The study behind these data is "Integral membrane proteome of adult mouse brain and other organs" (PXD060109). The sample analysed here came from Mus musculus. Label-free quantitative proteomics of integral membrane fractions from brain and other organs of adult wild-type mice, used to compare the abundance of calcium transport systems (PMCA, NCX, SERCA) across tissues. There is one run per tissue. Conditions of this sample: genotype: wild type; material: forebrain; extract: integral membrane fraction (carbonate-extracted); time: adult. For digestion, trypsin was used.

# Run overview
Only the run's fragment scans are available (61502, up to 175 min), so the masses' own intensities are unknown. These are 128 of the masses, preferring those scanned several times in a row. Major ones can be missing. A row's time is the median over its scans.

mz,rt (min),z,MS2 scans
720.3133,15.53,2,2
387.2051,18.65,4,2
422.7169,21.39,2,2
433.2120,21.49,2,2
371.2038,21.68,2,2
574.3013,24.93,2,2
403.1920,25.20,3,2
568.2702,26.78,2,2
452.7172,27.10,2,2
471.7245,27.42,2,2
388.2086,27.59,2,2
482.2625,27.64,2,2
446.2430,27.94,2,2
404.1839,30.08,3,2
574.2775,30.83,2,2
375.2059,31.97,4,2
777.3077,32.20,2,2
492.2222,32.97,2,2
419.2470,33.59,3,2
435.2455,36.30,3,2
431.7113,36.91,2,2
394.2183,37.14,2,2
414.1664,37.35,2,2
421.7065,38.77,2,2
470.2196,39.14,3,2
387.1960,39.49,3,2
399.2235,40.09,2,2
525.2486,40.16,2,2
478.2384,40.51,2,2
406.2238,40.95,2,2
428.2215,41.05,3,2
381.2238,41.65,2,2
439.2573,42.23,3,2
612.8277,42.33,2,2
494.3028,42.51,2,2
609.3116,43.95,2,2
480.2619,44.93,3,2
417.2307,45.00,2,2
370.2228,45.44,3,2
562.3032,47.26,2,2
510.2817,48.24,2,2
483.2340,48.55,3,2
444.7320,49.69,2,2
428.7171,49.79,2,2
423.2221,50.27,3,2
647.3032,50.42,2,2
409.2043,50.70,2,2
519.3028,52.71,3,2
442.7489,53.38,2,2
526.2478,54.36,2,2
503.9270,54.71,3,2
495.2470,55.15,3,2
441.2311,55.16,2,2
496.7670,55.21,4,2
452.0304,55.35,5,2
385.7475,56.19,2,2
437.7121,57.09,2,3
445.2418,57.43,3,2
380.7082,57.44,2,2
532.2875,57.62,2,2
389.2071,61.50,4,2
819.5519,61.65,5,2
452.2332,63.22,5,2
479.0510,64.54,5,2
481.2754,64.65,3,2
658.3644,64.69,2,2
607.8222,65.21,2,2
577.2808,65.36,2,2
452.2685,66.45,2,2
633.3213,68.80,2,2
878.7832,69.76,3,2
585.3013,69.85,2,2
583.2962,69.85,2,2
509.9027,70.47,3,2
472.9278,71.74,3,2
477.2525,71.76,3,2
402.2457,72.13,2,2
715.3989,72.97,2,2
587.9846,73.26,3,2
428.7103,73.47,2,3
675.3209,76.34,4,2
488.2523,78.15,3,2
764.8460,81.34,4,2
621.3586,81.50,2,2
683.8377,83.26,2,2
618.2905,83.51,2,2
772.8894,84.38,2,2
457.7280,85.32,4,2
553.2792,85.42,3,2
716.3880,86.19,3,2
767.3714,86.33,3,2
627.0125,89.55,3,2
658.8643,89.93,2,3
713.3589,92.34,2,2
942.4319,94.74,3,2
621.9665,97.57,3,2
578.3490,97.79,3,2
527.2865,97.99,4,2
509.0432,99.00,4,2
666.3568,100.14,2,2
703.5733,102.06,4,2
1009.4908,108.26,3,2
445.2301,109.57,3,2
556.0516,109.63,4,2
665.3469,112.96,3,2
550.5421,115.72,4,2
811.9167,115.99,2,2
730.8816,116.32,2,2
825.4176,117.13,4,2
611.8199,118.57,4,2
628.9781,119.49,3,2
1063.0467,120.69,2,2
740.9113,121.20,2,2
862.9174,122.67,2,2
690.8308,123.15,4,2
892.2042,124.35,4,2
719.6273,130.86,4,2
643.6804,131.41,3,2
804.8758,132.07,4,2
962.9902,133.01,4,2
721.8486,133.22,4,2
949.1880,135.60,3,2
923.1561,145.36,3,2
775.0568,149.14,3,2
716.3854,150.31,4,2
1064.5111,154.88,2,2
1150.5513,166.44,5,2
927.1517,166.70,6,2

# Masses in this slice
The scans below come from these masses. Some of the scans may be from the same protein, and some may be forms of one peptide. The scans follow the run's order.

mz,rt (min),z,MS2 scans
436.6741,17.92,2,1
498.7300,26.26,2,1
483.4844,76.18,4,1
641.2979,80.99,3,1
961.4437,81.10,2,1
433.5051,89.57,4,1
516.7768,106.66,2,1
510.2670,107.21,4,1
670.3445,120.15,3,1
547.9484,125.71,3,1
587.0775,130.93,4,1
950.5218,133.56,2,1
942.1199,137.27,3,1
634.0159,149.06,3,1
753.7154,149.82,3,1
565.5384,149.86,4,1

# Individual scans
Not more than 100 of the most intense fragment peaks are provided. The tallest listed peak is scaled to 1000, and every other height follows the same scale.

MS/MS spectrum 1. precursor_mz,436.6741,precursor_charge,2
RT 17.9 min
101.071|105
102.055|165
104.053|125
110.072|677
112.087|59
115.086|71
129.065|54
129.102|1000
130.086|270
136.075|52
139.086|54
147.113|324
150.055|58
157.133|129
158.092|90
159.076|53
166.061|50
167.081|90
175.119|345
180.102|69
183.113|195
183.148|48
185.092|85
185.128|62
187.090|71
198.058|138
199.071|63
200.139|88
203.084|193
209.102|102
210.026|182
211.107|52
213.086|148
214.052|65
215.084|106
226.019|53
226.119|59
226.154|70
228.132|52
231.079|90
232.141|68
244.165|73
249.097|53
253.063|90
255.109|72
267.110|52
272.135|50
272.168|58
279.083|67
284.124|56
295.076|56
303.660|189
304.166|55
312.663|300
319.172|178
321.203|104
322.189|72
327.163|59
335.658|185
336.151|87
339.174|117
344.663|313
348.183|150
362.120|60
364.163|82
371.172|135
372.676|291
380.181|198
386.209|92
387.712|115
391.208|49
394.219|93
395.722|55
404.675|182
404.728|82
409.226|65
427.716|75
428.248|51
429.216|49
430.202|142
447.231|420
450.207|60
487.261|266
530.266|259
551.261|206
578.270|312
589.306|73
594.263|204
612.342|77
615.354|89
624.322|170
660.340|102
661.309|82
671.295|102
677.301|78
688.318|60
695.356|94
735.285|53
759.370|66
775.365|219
Proposed peptide: M(ox)MM(ox)QSGR, probability 50%; or M(ox)M(ox)MQSGR, probability 20%; or MM(ox)M(ox)QSGR, probability 20%
Peak annotations under the best match: y4 447.231 | y1 175.119 | y5-CH4SO 530.266 | y5 594.263 | precursor-CH4SO^2+ 404.675 | y3 319.172 | y4-NH3 430.202 | Imm-M 104.053 | b2-CH4SO 215.084 | Imm-Q 101.071 | y1-NH3 158.092 | y6-CH4SO 661.309 | y2 232.141 | b2 279.083 | b3-CH4SO 362.120 | Imm-R-NH3 112.087 | y4-H2O 429.216

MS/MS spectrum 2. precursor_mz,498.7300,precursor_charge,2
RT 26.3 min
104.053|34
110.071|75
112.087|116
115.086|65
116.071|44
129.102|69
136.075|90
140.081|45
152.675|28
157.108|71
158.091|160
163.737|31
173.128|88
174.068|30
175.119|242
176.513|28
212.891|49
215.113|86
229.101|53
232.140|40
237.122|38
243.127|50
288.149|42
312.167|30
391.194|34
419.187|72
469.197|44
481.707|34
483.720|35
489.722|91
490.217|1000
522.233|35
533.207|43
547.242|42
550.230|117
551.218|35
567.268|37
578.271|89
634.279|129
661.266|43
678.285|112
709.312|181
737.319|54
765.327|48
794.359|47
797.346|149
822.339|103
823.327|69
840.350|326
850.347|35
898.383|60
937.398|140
Proposed peptide: RMMMQSGR, probability 99%
Peak annotations: precursor-NH3^2+ 490.217 | y7 840.350 | y1 175.119 | y6 709.312 | y1-NH3 158.091 | b4 550.230 | Imm-R-NH3 112.087 | b5 678.285 | b7 822.339 | precursor-H2O^2+ 489.722 | y5 578.271 | y2-NH3 215.113 | b3 419.187 | y1-H2O 157.108 | y7-NH3 823.327 | b6 765.327 | b5-NH3 661.266 | b4-NH3 533.207 | b2 288.149 | y2 232.140 | a4 522.233 | Imm-M 104.053 | a3 391.194

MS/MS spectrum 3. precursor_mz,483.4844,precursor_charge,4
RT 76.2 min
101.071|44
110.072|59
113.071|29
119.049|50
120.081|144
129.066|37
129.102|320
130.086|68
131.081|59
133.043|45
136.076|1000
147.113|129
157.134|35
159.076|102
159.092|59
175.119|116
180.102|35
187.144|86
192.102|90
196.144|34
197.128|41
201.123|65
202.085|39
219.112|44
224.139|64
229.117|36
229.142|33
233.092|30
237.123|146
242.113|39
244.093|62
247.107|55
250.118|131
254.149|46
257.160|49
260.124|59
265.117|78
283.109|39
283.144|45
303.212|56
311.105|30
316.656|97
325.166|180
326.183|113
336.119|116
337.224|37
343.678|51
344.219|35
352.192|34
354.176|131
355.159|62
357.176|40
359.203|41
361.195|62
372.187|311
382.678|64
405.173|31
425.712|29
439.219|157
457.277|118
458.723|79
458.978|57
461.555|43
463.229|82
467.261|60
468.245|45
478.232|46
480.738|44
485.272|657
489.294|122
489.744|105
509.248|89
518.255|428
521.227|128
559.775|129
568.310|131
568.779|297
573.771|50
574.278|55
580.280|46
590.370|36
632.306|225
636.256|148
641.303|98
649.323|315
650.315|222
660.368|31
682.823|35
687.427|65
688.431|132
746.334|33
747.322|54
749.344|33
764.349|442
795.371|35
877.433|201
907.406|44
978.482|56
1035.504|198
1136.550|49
Proposed peptide: KGADIM(ox)YTGTLDC(cam)WRK, probability 99%
Peak annotations: Imm-Y 136.076 | b5 485.272 | y5 764.349 | y8^2+ 518.255 | y1-H2O 129.102 | y4 649.323 | b4 372.187 | y9^2+ 568.779 | b6 632.306 | y10^2+ 650.315 | y6 877.433 | y8 1035.504 | y4^2+ 325.166 | y6^2+ 439.219 | int(YT-CO) 237.123 | b3-H2O^2+ 120.081 | b6-CH4SO 568.310 | b4-H2O 354.176 | y1 147.113 | y9-H2O^2+ 559.775 | y3 489.294 | a5 457.277 | y7^2+ 489.744 | int(TG) 159.076 | y10-H2O^2+ 641.303 | b6^2+ 316.656 | y8-H2O^2+ 509.248 | int(YT) 265.117 | y1-NH3 130.086 | int(DI-CO) 201.123 | y5^2+ 382.678 | int(GAD) 244.093 | b4-NH3 355.159 | b5-H2O 467.261 | Imm-W 159.092 | int(TGT) 260.124 | int(TG-CO) 131.081 | y7 978.482 | y2 303.212 | int(YT-H2O) 247.107 | y5-NH3 747.322 | b3 257.160 | y9 1136.550 | Imm-C(cam) 133.043 | b5-NH3 468.245 | int(GA-CO) 101.071 | y7-H2O^2+ 480.738 | int(GADI) 357.176 | int(M(ox)Y-CO) 283.109 | int(TGT-H2O) 242.113 | int(GA) 129.066 | int(DI) 229.117 | b7 795.371 | y5-H2O 746.334 | int(M(ox)Y) 311.105

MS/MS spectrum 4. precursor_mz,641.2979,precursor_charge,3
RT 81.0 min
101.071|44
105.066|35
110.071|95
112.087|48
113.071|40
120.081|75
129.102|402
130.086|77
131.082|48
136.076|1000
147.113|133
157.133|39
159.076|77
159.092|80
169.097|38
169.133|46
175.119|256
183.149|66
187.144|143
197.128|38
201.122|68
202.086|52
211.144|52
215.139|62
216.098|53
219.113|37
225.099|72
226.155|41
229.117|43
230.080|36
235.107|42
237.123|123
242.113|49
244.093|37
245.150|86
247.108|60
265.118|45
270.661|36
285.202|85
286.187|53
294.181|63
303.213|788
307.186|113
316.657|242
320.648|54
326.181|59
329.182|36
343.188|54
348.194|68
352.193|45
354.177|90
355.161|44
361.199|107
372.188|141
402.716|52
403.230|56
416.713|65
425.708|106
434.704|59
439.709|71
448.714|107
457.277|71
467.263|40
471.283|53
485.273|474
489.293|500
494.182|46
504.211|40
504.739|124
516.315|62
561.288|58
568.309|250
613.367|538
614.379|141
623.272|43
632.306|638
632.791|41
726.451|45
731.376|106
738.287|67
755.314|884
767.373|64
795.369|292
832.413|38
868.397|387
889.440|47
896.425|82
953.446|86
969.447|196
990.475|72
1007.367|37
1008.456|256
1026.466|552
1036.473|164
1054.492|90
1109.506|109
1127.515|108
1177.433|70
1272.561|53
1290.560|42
Compared with scan 3, the neutral mass is about 9.04 Da lighter. Shared peaks include scan 3's b4, b5, b6, b6^2+, b7, y1, y2 and y3. Shifted by that mass, divided by the ion's charge: that scan's y4^2+ to 320.648, y5 to 755.314, y6 to 868.397, y6^2+ to 434.704, y7 to 969.447.
Proposed peptide: KGADIM(ox)YTGTLDC(triox)WRK, probability 90%
Peak annotations: Imm-Y 136.076 | y5 755.314 | y2 303.213 | b6 632.306 | y8 1026.466 | y3 489.293 | b5 485.273 | y1-H2O 129.102 | y6 868.397 | b7 795.369 | y8-H2O 1008.456 | b6-CH4SO 568.309 | b6^2+ 316.657 | y7 969.447 | b10-H2O 1036.473 | int(TL-CO) 187.144 | b4 372.188 | y1 147.113 | int(YT-CO) 237.123 | y9-H2O 1109.506 | y9 1127.515 | b8^2+ 448.714 | b7-CH4SO 731.376 | b4-H2O 354.177 | b10 1054.492 | b9 953.446 | y3^2+ 245.150 | y2-H2O 285.202 | b8 896.425 | Imm-W 159.092 | int(TG) 159.076 | y1-NH3 130.086 | b3-H2O^2+ 120.081 | b8-H2O^2+ 439.709 | a5 457.277 | int(DI-CO) 201.122 | y5-NH3 738.287 | a7 767.373 | int(TL) 215.139 | int(YT-H2O) 247.108 | y6^2+ 434.704 | int(WR) 343.188 | y4^2+ 320.648 | y10-H2O 1272.561 | y3-H2O 471.283 | y2-NH3 286.187 | Imm-R-NH3 112.087 | int(TG-CO) 131.082 | b9-CH4SO 889.440 | int(C(triox)WR) 494.182 | int(YT) 265.118 | b4-NH3 355.161 | int(DI) 229.117 | b12-H2O^2+ 632.791 | b5-H2O 467.263 | b2-NH3 169.097 | int(TL-H2O) 197.128 | int(GAD) 244.093

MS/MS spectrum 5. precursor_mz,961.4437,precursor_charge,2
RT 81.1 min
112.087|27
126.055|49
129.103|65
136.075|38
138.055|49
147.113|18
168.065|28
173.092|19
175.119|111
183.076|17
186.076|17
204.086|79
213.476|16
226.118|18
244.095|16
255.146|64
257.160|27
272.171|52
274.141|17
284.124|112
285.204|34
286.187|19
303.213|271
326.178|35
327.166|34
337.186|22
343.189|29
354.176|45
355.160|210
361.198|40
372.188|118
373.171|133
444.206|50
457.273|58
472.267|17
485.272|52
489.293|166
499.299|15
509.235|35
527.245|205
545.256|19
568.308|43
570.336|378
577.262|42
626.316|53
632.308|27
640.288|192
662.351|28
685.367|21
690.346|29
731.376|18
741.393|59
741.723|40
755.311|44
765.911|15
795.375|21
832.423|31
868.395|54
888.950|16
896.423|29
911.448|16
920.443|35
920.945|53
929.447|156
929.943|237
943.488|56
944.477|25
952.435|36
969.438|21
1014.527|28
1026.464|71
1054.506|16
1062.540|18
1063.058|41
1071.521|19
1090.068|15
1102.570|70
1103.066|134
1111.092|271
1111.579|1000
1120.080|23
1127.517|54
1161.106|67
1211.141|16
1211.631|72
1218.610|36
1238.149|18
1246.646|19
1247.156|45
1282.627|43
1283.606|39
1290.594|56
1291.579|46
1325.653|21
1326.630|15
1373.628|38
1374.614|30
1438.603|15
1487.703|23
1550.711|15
Same neutral mass as scan 4, in a different charge state and at about the same time. Shared peaks include scan 4's y1, y2, y3, y5, y6, y7, y8 and y9.
Proposed peptide: KGADIM(ox)YTGTLDC(triox)WRK, probability 90%
Peak annotations: y2 303.213 | precursor-CH4SO^2+ isotope 929.943 | b4-NH3 355.160 | y4 640.288 | y3 489.293 | precursor-CH4SO^2+ 929.447 | b4 372.188 | y8 1026.464 | y1-H2O 129.103 | y10 1290.594 | y9 1127.517 | y6 868.395 | b5 485.272 | b4-H2O 354.176 | y5 755.311 | b6-CH4SO 568.308 | Imm-Y 136.075 | precursor-H2O^2+ 952.435 | y2-H2O 285.204 | b8-CH4SO 832.423 | b8 896.423 | b6 632.308 | b3 257.160 | Imm-R-NH3 112.087 | y7 969.438 | b7 795.375 | y2-NH3 286.187 | y1 147.113 | b7-CH4SO 731.376 | y3-NH3 472.267 | b10 1054.506 | int(GAD) 244.095 | y12 1550.711

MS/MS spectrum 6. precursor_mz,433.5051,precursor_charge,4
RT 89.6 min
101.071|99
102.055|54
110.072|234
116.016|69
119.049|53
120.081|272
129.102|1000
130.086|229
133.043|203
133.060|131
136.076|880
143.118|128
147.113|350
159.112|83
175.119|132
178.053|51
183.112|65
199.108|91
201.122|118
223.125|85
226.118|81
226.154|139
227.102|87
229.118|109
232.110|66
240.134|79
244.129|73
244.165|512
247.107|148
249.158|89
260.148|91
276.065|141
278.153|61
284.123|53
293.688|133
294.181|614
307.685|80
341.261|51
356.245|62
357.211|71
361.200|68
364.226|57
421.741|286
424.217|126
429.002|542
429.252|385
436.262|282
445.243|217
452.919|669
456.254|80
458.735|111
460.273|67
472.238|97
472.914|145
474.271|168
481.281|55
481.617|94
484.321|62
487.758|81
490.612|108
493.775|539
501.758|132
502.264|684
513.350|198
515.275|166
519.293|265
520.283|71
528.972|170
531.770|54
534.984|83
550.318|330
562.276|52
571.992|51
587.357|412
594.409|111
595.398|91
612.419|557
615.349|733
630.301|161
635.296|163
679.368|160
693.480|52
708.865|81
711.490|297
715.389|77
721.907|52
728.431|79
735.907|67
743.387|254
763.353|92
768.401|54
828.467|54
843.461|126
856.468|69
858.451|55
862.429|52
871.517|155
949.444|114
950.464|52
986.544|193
Proposed peptide: QYK(me3)GIIDC(cam)VVRIPK, probability 85%
Peak annotations: y1-H2O 129.102 | Imm-Y 136.076 | b5-NH3 615.349 | b4-NH3 502.264 | y5 612.419 | precursor-H2O^4+ 429.002 | y8^2+ 493.775 | y2 244.165 | precursor-NH3^4+ 429.252 | y1 147.113 | y9^2+ 550.318 | y6 711.490 | b7-H2O^2+ 421.741 | y7^2+ 436.262 | b4 519.293 | y1-NH3 130.086 | b3-NH3 445.243 | Imm-C(cam) 133.043 | y4 513.350 | y8 986.544 | b13^3+ 528.972 | int(C(cam)VVR) 515.275 | b11-NH3^2+ 679.368 | y7 871.517 | int(DC(cam)) 276.065 | y2-H2O 226.154 | b8-H2O^2+ 501.758 | b7-NH3 843.461 | int(ID-CO) 201.122 | int(ID) 229.118 | a1 101.071 | y5-NH3 595.398 | b4^2+ 260.148 | b3-NH3^2+ 223.125 | y13^3+ 534.984 | b5-H2O^2+ 307.685 | b6-NH3 728.431 | b12-NH3^2+ 735.907 | y6^2+ 356.245 | b6-H2O^2+ 364.226

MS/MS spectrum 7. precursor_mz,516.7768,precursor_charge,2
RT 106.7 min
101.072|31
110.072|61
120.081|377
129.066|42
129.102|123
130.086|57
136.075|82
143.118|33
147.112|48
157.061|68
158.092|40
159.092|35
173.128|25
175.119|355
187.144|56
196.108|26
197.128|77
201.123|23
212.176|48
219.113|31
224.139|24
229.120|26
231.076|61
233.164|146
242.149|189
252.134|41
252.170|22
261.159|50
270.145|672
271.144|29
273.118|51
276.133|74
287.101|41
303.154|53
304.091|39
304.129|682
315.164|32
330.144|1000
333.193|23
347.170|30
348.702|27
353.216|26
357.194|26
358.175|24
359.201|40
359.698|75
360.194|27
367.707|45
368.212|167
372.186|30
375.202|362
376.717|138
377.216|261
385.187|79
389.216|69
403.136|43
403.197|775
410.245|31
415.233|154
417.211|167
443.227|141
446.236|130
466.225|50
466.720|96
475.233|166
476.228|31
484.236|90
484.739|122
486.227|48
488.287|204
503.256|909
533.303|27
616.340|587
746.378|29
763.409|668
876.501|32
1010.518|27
Proposed peptide: (fo)-QIFLGGVDR, probability 90%
Peak annotations: y5 503.256 | b2 270.145 | y7 763.409 | y6 616.340 | Imm-F 120.081 | int(FLGG) 375.202 | y1 175.119 | a2 242.149 | b3 417.211 | int(IF-CO) 233.164 | y4 446.236 | y3 389.216 | b1 157.061 | y2-NH3 273.118 | int(IF) 261.159 | y5-NH3 486.227 | a1 129.066 | y5^2+ 252.134 | y1-NH3 158.092 | y8 876.501 | Imm-Q 101.072 | y3-NH3 372.186 | y7-NH3 746.378

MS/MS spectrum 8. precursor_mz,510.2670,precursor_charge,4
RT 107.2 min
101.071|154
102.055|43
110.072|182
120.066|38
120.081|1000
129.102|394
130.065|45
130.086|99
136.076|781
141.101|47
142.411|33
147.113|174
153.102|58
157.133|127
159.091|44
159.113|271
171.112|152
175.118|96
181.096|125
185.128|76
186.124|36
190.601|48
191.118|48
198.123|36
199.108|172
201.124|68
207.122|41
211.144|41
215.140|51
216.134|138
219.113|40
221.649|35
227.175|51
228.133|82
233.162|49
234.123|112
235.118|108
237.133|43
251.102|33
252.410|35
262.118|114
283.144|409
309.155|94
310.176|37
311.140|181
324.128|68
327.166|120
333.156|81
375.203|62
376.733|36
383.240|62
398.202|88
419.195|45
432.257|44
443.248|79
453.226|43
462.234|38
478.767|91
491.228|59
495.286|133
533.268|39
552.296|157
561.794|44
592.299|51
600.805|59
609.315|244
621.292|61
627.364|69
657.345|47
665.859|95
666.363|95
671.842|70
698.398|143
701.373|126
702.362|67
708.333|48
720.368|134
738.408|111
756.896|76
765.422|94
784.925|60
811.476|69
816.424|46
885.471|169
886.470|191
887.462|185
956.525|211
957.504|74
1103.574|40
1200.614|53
Proposed peptide: YFPTQALNFAFKDK(cam)YK, probability 70%; or YFPTQALNFAFKD(cam)KYK, probability 10%; or YFPTQALNFAFK(cam)DKYK, probability 5%
Peak annotations under the best match: Imm-F 120.081 | Imm-Y 136.076 | a2 283.144 | y1-H2O 129.102 | y9^2+ 609.315 | y7 956.525 | y6 isotope 886.470 | b2 311.140 | y1 147.113 | int(PT) 199.108 | y6 885.471 | y8^2+ 552.296 | Imm-Q 101.071 | int(PT-CO) 171.112 | y3 495.286 | int(AL-CO) 157.133 | y11^2+ 701.373 | int(PT-H2O) 181.096 | int(PTQ) 327.166 | int(NF) 262.118 | int(NF-CO) 234.123 | y5 738.408 | y1-NH3 130.086 | y10^2+ isotope 666.363 | y10^2+ 665.859 | y12^2+ 765.422 | int(PTQ-H2O) 309.155 | y7^2+ 478.767 | int(PTQA) 398.202 | int(LN) 228.133 | int(NFA) 333.156 | y6^2+ 443.248 | y12-NH3^2+ 756.896 | int(AL) 185.128 | int(LNF) 375.203 | b4-H2O 491.228 | y9-NH3^2+ 600.805 | y9-NH3 1200.614 | y4-H2O 592.299 | b6 708.333 | int(FA-CO) 191.118 | y10-NH3^2+ 657.345 | int(FA) 219.113 | y8 1103.574 | int(AFKD) 462.234 | y2 310.176

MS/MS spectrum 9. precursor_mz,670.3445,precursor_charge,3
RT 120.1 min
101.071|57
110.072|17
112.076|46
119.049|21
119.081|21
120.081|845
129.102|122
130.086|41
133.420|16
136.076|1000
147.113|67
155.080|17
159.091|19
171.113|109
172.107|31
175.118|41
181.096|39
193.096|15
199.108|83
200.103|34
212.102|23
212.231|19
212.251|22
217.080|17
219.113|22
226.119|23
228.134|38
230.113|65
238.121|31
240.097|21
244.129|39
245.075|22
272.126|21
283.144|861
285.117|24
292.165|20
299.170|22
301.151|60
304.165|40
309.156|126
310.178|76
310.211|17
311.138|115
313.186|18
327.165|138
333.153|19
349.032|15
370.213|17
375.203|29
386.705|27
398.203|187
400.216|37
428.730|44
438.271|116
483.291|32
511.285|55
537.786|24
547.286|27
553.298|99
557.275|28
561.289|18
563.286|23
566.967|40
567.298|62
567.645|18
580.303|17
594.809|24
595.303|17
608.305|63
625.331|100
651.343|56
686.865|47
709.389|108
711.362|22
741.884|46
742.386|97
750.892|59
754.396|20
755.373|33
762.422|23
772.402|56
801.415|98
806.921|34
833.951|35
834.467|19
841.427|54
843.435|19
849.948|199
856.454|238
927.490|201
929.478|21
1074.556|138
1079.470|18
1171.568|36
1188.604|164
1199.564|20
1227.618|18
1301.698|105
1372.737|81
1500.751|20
Proposed peptide: YFPTQALNFAFK(fo)DKYK, probability 90%
Peak annotations: Imm-Y 136.076 | a2 283.144 | Imm-F 120.081 | y6 856.454 | y7 927.490 | y14^2+ 849.948 | int(PTQA) 398.203 | y9 1188.604 | y8 1074.556 | int(PTQ) 327.165 | int(PTQ-H2O) 309.156 | y1-H2O 129.102 | y3 438.271 | b2 311.138 | int(PT-CO) 171.113 | y5 709.389 | y10 1301.698 | int(PTQALN) 625.331 | y4 553.298 | y13^2+ 801.415 | y12-NH3^2+ 742.386 | int(PT) 199.108 | y11 1372.737 | y2 310.178 | y1 147.113 | int(TQ) 230.113 | y14^3+ isotope 567.298 | int(TQA) 301.151 | y12^2+ 750.892 | Imm-Q 101.071 | y10^2+ 651.343 | int(PTQAL) 511.285 | b14-H2O^2+ 841.427 | y11^2+ 686.865 | y12-H2O^2+ 741.884 | y6^2+ 428.730 | y1-NH3 130.086 | y14^3+ 566.967 | int(FK(fo)) 304.165 | int(DK) 244.129 | int(PT-H2O) 181.096 | int(LN) 228.134 | int(K(fo)DK) 400.216 | y9-NH3 1171.568 | int(QA) 200.103 | int(QA-CO) 172.107 | int(LNF) 375.203 | int(FK(fo)DK) 547.286 | y9^2+ 594.809 | y8^2+ 537.786 | int(K(fo)DKY) 563.286 | int(TQ-H2O) 212.102 | int(ALN) 299.170 | int(FA) 219.113 | int(K(fo)D) 272.126 | y2-H2O 292.165 | int(NFA) 333.153 | int(QAL) 313.186

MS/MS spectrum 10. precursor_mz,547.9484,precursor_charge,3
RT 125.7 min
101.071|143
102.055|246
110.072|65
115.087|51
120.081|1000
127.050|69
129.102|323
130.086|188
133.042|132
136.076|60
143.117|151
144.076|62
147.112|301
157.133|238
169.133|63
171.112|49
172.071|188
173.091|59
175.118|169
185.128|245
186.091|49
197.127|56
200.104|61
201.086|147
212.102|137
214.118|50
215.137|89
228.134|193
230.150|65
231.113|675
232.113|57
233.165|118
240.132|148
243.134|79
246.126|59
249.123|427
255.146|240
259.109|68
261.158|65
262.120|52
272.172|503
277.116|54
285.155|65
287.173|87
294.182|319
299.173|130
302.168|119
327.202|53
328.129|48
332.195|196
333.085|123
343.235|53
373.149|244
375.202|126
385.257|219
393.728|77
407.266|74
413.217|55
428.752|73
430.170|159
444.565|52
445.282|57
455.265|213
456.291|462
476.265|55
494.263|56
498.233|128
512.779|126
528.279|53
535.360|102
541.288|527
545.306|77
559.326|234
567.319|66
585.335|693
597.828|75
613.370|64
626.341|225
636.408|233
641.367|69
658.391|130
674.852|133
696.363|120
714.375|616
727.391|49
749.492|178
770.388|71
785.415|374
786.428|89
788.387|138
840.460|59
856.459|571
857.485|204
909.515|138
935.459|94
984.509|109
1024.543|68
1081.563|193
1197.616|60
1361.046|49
Proposed peptide: EFNGLGDC(cam)LTKIFK, probability 99%
Peak annotations: Imm-F 120.081 | y9^2+ 541.288 | a2 249.123 | y1-H2O 129.102 | y2 294.182 | y1 147.112 | a1 102.055 | b3-H2O 373.149 | y5 636.408 | y11^2+ 626.341 | y7^2+ 455.265 | int(GLG) 228.134 | y9 1081.563 | y1-NH3 130.086 | y6 749.492 | b4-H2O 430.170 | y7 909.515 | y12-NH3^2+ 674.852 | Imm-C(cam) 133.042 | y8^2+ 512.779 | int(GDC(cam)) 333.085 | y4 535.360 | y10^2+ 597.828 | y3 407.266 | b2-H2O 259.109 | y8 1024.543 | int(NGL) 285.155 | b2 277.116 | int(LTK) 343.235
Further peaks fit a co-eluting peptide: LAFLNVQAAEEALPR (3+), giving y1 175.118 | b2 185.128 | y2 272.172 | b3 332.195 | y3 385.257 | b4 445.282 | y4 456.291 | b5 559.326 | y5 585.335 | b6 658.391 | y6 714.375 | y7 785.415 | b8 857.485 | y9 984.509 | y11 1197.616

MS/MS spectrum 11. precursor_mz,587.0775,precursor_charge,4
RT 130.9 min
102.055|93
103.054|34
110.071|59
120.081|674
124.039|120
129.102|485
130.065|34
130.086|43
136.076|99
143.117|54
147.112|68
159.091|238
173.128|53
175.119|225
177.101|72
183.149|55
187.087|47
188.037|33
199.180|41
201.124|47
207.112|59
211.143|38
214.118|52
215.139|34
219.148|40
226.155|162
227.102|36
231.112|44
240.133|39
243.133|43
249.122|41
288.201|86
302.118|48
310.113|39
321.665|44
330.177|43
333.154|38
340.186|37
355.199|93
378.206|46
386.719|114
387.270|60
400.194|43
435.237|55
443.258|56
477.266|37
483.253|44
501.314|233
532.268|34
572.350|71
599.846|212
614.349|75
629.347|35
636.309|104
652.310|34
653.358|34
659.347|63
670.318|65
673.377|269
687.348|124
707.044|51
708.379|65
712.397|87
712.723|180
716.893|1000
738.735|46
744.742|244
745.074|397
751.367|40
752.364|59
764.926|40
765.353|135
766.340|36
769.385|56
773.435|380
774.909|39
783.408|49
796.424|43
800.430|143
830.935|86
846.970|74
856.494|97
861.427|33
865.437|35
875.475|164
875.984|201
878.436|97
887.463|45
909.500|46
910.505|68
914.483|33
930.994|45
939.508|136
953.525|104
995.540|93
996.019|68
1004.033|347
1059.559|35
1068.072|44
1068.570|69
Proposed peptide: IPKEQGFLSFWRGNLANVIR, probability 99%
Peak annotations: y12^2+ 716.893 | Imm-F 120.081 | y19^3+ isotope 745.074 | y13^2+ 773.435 | y17^2+ 1004.033 | y11^2+ 673.377 | y19^3+ 744.742 | Imm-W 159.091 | y4 501.314 | y1 175.119 | y10^2+ 599.846 | y15^2+ isotope 875.984 | y15^2+ 875.475 | int(PK) 226.155 | b7 800.430 | y16^2+ 939.508 | int(PKEQGF) 687.348 | y8 856.494 | Imm-E 102.055 | int(PKE) 355.199 | y18^3+ 712.397 | y2 288.201 | b14^2+ 830.935 | y14^2+ 846.970 | y5 572.350 | y18^2+ isotope 1068.570 | y12-NH3^2+ 708.379 | y3 387.270 | a2 183.149 | int(LS-CO) 173.128 | int(NV) 214.118 | b7-NH3 783.408 | int(LS) 201.124 | b15^2+ 887.463 | y16-NH3^2+ 930.994 | int(PKEQ) 483.253 | y18^2+ 1068.072 | y13-NH3^2+ 764.926 | int(QGF) 333.154 | b2 211.143 | y18-NH3^2+ 1059.559 | b6 653.358 | b16-NH3^2+ 914.483

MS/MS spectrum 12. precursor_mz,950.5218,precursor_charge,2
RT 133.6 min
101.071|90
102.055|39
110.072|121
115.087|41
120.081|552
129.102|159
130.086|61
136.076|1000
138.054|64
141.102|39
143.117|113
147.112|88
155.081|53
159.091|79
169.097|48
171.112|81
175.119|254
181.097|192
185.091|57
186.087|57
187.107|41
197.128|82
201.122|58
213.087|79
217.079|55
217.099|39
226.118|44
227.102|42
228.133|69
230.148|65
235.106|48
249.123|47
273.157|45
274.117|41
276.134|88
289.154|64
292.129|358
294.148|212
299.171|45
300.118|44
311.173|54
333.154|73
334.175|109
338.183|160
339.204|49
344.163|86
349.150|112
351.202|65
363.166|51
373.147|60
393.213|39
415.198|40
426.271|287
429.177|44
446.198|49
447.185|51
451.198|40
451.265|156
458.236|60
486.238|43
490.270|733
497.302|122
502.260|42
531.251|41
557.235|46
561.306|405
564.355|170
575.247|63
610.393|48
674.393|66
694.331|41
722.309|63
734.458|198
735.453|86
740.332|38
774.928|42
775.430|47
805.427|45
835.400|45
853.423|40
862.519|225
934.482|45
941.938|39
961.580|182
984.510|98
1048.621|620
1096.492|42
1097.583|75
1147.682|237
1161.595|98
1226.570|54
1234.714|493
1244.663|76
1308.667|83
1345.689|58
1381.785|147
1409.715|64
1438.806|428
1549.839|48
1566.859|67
Proposed peptide: GLYQGFSVSVQGIIIYR, probability 99%
Peak annotations: Imm-Y 136.076 | y9 1048.621 | Imm-F 120.081 | y11 1234.714 | y13 1438.806 | int(YQ) 292.129 | y1 175.119 | y10 1147.682 | y7 862.519 | y6 734.458 | y8 961.580 | y4 564.355 | y2 338.183 | y3 451.265 | y12 1381.785 | a2 143.117 | int(YQG) 349.150 | b3 334.175 | Imm-Q 101.071 | b2 171.112 | int(QGF) 333.154 | int(VQ) 228.133 | y14 1566.859 | int(QG) 186.087 | int(SV-H2O) 169.097 | y14-NH3 1549.839 | int(FS) 235.106 | y14-NH3^2+ 775.430 | int(QGI) 299.171 | b8-NH3 835.400 | y14-H2O^2+ 774.928 | int(SV) 187.107 | int(FS-H2O) 217.099

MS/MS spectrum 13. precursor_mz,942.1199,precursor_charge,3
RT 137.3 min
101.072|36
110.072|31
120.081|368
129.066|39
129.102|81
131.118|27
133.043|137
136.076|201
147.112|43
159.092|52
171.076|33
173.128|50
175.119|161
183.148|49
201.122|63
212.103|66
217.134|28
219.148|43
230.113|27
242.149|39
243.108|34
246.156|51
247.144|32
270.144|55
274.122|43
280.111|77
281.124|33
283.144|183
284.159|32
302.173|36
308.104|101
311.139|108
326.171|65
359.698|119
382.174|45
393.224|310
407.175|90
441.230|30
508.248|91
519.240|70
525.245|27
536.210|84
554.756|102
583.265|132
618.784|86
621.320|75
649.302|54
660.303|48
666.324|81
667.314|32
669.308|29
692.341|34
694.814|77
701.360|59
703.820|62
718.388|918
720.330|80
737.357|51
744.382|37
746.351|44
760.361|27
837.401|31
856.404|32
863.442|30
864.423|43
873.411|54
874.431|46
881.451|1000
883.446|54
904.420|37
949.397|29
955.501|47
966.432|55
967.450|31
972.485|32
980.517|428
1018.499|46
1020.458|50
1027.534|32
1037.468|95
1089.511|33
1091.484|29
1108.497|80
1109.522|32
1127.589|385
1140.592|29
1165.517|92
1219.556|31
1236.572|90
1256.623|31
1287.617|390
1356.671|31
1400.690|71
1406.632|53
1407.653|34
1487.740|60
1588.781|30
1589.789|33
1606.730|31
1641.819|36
Proposed peptide: YFAGNLAS(fo)GGAAGATSLC(cam)FVYPLDFAR, probability 85%
Peak annotations: y7 881.451 | y6 718.388 | y8 980.517 | y10 1287.617 | y9 1127.589 | Imm-F 120.081 | y3 393.224 | Imm-Y 136.076 | a2 283.144 | y1 175.119 | Imm-C(cam) 133.043 | y6^2+ 359.698 | b2 311.139 | int(C(cam)F) 308.104 | b11 1037.468 | b13 1165.517 | y4 508.248 | int(C(cam)FV) 407.175 | b14 1236.572 | b5-NH3 536.210 | b6 666.324 | b7-NH3 720.330 | b12 1108.497 | int(C(cam)F-CO) 280.111 | y11 1400.690 | int(GAT-H2O) 212.103 | int(PLD) 326.171 | int(SL) 201.122 | y12 1487.740 | y6-NH3 701.360 | b10 966.432 | b6-NH3 649.302 | b16-H2O 1406.632 | b7 737.357 | y2 246.156 | int(SL-CO) 173.128 | b3 382.174 | int(LC(cam)) 274.122 | y7-NH3 864.423 | int(FV-CO) 219.148 | int(AG) 129.066 | int(TSL) 302.173 | int(AG-CO) 101.072 | y14-H2O 1641.819 | int(AGN) 243.108 | y11-NH3^2+ 692.341 | y13 isotope 1589.789 | int(FV) 247.144 | int(TSL-H2O) 284.159 | y7^2+ 441.230 | y13 1588.781 | y7-H2O 863.442 | b12-NH3 1091.484 | b10-NH3 949.397 | int(GAT) 230.113

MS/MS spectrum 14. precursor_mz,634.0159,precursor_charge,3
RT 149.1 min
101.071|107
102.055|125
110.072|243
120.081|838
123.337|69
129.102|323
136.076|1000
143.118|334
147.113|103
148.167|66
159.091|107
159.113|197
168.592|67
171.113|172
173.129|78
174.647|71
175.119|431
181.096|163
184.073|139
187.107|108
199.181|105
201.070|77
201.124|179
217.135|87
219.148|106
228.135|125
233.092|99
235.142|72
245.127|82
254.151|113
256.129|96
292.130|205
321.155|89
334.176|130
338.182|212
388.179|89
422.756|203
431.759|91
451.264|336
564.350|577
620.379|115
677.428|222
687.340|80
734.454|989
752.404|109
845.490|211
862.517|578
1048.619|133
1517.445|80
Same neutral mass as scan 12, at another charge, but 15 min later. Shared peaks include that scan's b3, y1, y2, y3, y4, y6, y7 and y9.
Proposed peptide: GLYQGFSVSVQGIIIYR, probability 99%
Peak annotations: Imm-Y 136.076 | y6 734.454 | Imm-F 120.081 | y7 862.517 | y4 564.350 | y1 175.119 | y3 451.264 | a2 143.118 | y5 677.428 | y2 338.182 | y7-NH3 845.490 | int(YQ) 292.130 | int(SV-CO) 159.113 | b2 171.113 | y9 1048.619 | b3 334.176 | int(VQ) 228.135 | int(SV) 187.107 | Imm-Q 101.071 | y7^2+ 431.759 | y2-NH3 321.155

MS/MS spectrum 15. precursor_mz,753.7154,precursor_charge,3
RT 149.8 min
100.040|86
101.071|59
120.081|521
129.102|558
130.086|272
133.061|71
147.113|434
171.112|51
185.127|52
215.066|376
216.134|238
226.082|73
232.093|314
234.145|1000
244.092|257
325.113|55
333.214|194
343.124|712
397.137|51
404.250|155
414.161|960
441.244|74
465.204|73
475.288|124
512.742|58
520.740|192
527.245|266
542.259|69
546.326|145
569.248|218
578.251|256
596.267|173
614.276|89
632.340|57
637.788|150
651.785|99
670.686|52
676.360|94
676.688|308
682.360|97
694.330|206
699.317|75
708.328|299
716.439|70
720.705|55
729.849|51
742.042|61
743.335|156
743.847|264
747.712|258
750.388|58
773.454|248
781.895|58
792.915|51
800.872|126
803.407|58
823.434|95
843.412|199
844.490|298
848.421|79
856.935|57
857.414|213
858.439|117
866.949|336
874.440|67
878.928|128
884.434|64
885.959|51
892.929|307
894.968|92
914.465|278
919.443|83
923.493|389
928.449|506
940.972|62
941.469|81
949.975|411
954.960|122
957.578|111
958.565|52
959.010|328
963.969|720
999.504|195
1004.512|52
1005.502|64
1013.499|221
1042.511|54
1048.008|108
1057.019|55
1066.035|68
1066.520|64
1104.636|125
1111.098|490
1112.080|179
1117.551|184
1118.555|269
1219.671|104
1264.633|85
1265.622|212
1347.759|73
Proposed peptide: GDQALS(ph)FLKDFLAGGIAAAVSK, probability 70%
Peak annotations: y2 234.145 | b19^2+ 963.969 | y1-H2O 129.102 | Imm-F 120.081 | b18^2+ 928.449 | y1 147.113 | b17^2+ 892.929 | b12^2+ 708.328 | y10 844.490 | y1-NH3 130.086 | b13^2+ 743.847 | precursor-H2O^3+ 747.712 | int(DQ) 244.092 | b10^2+ 578.251 | y9 773.454 | y2-H2O 216.134 | b20^2+ 1013.499 | b10-H2O^2+ 569.248 | b16^2+ 857.414 | y3 333.214 | b9^2+ 520.740 | y4 404.250 | y6 546.326 | b15^2+ 800.872 | y12 1104.636 | y5 475.288 | b19-H2O^2+ 954.960 | y11 957.578 | b21-H2O^2+ 1048.008 | y13 1219.671 | b11^2+ 651.785 | b18-H2O^2+ 919.443 | b16-H2O^2+ 848.421 | b12-H2O^2+ 699.317 | y14 1347.759 | y8 716.439 | b17-NH3^2+ 884.434 | Imm-Q 101.071 | b21^2+ 1057.019 | int(AL) 185.127 | b20-H2O^2+ 1004.512 | int(GI) 171.112

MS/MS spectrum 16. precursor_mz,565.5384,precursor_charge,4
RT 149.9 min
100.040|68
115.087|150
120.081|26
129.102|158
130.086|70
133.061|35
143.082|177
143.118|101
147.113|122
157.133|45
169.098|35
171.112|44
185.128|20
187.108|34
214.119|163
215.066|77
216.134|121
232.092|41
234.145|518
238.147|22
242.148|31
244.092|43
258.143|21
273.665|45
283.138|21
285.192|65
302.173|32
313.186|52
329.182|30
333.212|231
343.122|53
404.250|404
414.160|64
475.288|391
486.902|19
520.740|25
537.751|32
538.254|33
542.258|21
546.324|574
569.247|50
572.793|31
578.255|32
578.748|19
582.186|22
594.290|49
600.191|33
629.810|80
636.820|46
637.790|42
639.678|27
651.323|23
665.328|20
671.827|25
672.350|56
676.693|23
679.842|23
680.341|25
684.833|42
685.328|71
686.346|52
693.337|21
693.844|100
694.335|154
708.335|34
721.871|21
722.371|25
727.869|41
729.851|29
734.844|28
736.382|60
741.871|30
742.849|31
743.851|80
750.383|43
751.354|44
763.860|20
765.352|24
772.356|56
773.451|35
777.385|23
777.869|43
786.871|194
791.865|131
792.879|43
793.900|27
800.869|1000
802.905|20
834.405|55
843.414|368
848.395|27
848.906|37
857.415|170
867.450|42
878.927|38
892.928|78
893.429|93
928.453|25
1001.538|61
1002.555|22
Proposed peptide: GDQALS(ph)FLKDFLAGGIAAAVSK, probability 80%
Peak annotations: b15^2+ 800.869 | y6 546.324 | y2 234.145 | y4 404.250 | y5 475.288 | y3 333.212 | int(AA) 143.082 | b16^2+ 857.415 | int(AAA) 214.119 | y1-H2O 129.102 | int(AA-CO) 115.087 | b15-H2O^2+ 791.865 | y1 147.113 | y2-H2O 216.134 | int(GI-CO) 143.118 | b17^2+ isotope 893.429 | b13^2+ 743.851 | b17^2+ 892.928 | y1-NH3 130.086 | b14^2+ 772.356 | int(QAL) 313.186 | b10-H2O^2+ 569.247 | int(AL-CO) 157.133 | y6^2+ 273.665 | int(GI) 171.112 | int(DQ) 244.092 | b16-NH3^2+ 848.906 | y9 773.451 | int(VS-H2O) 169.098 | b12^2+ 708.335 | int(VS) 187.108 | b10^2+ 578.255 | int(LAG) 242.148 | int(AAVS) 329.182 | b13-H2O^2+ 734.844 | Imm-F 120.081 | b9^2+ 520.740 | b18^2+ 928.453 | y5^2+ 238.147 | int(AVS) 258.143 | int(AL) 185.128

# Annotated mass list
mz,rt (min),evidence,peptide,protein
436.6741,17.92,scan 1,M(ox)MM(ox)QSGR (site uncertain),Slc25a4 (or a close relative)
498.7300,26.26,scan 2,RMMMQSGR,Slc25a4 (or a close relative)
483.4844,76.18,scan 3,KGADIM(ox)YTGTLDC(cam)WRK,Slc25a4
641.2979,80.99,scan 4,KGADIM(ox)YTGTLDC(triox)WRK,Slc25a4
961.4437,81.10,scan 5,KGADIM(ox)YTGTLDC(triox)WRK,Slc25a4
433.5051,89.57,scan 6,QYK(me3)GIIDC(cam)VVRIPK,Slc25a4 (or a close relative)
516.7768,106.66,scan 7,(fo)-QIFLGGVDR,Slc25a4
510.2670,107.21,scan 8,YFPTQALNFAFKDK(cam)YK (site uncertain),Slc25a4 (or a close relative)
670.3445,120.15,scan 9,YFPTQALNFAFK(fo)DKYK,Slc25a4 (or a close relative)
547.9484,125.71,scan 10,EFNGLGDC(cam)LTKIFK,Slc25a4
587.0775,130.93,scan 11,IPKEQGFLSFWRGNLANVIR,Slc25a4
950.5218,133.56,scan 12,GLYQGFSVSVQGIIIYR,Slc25a4
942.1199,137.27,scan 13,YFAGNLAS(fo)GGAAGATSLC(cam)FVYPLDFAR,Slc25a4 (or a close relative)
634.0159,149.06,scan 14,GLYQGFSVSVQGIIIYR,Slc25a4
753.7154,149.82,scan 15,GDQALS(ph)FLKDFLAGGIAAAVSK (uncertain),"Slc25a4, if the peptide is right"
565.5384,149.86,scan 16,GDQALS(ph)FLKDFLAGGIAAAVSK (uncertain),"Slc25a4, if the peptide is right"

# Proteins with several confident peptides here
- Scans 1, 2, 3, 4, 5, 6, 7, 8, 9, 10, 11, 12, 13 and 14: 10 peptides of ADP/ATP translocase 1 (Slc25a4, P48962). These scans cover residues 50-105, 112-138, 153-166, 172-188 and 237-260 of its 298 residues. 5 of the peptides could also come from a close relative. Scans 15 and 16 may belong here too.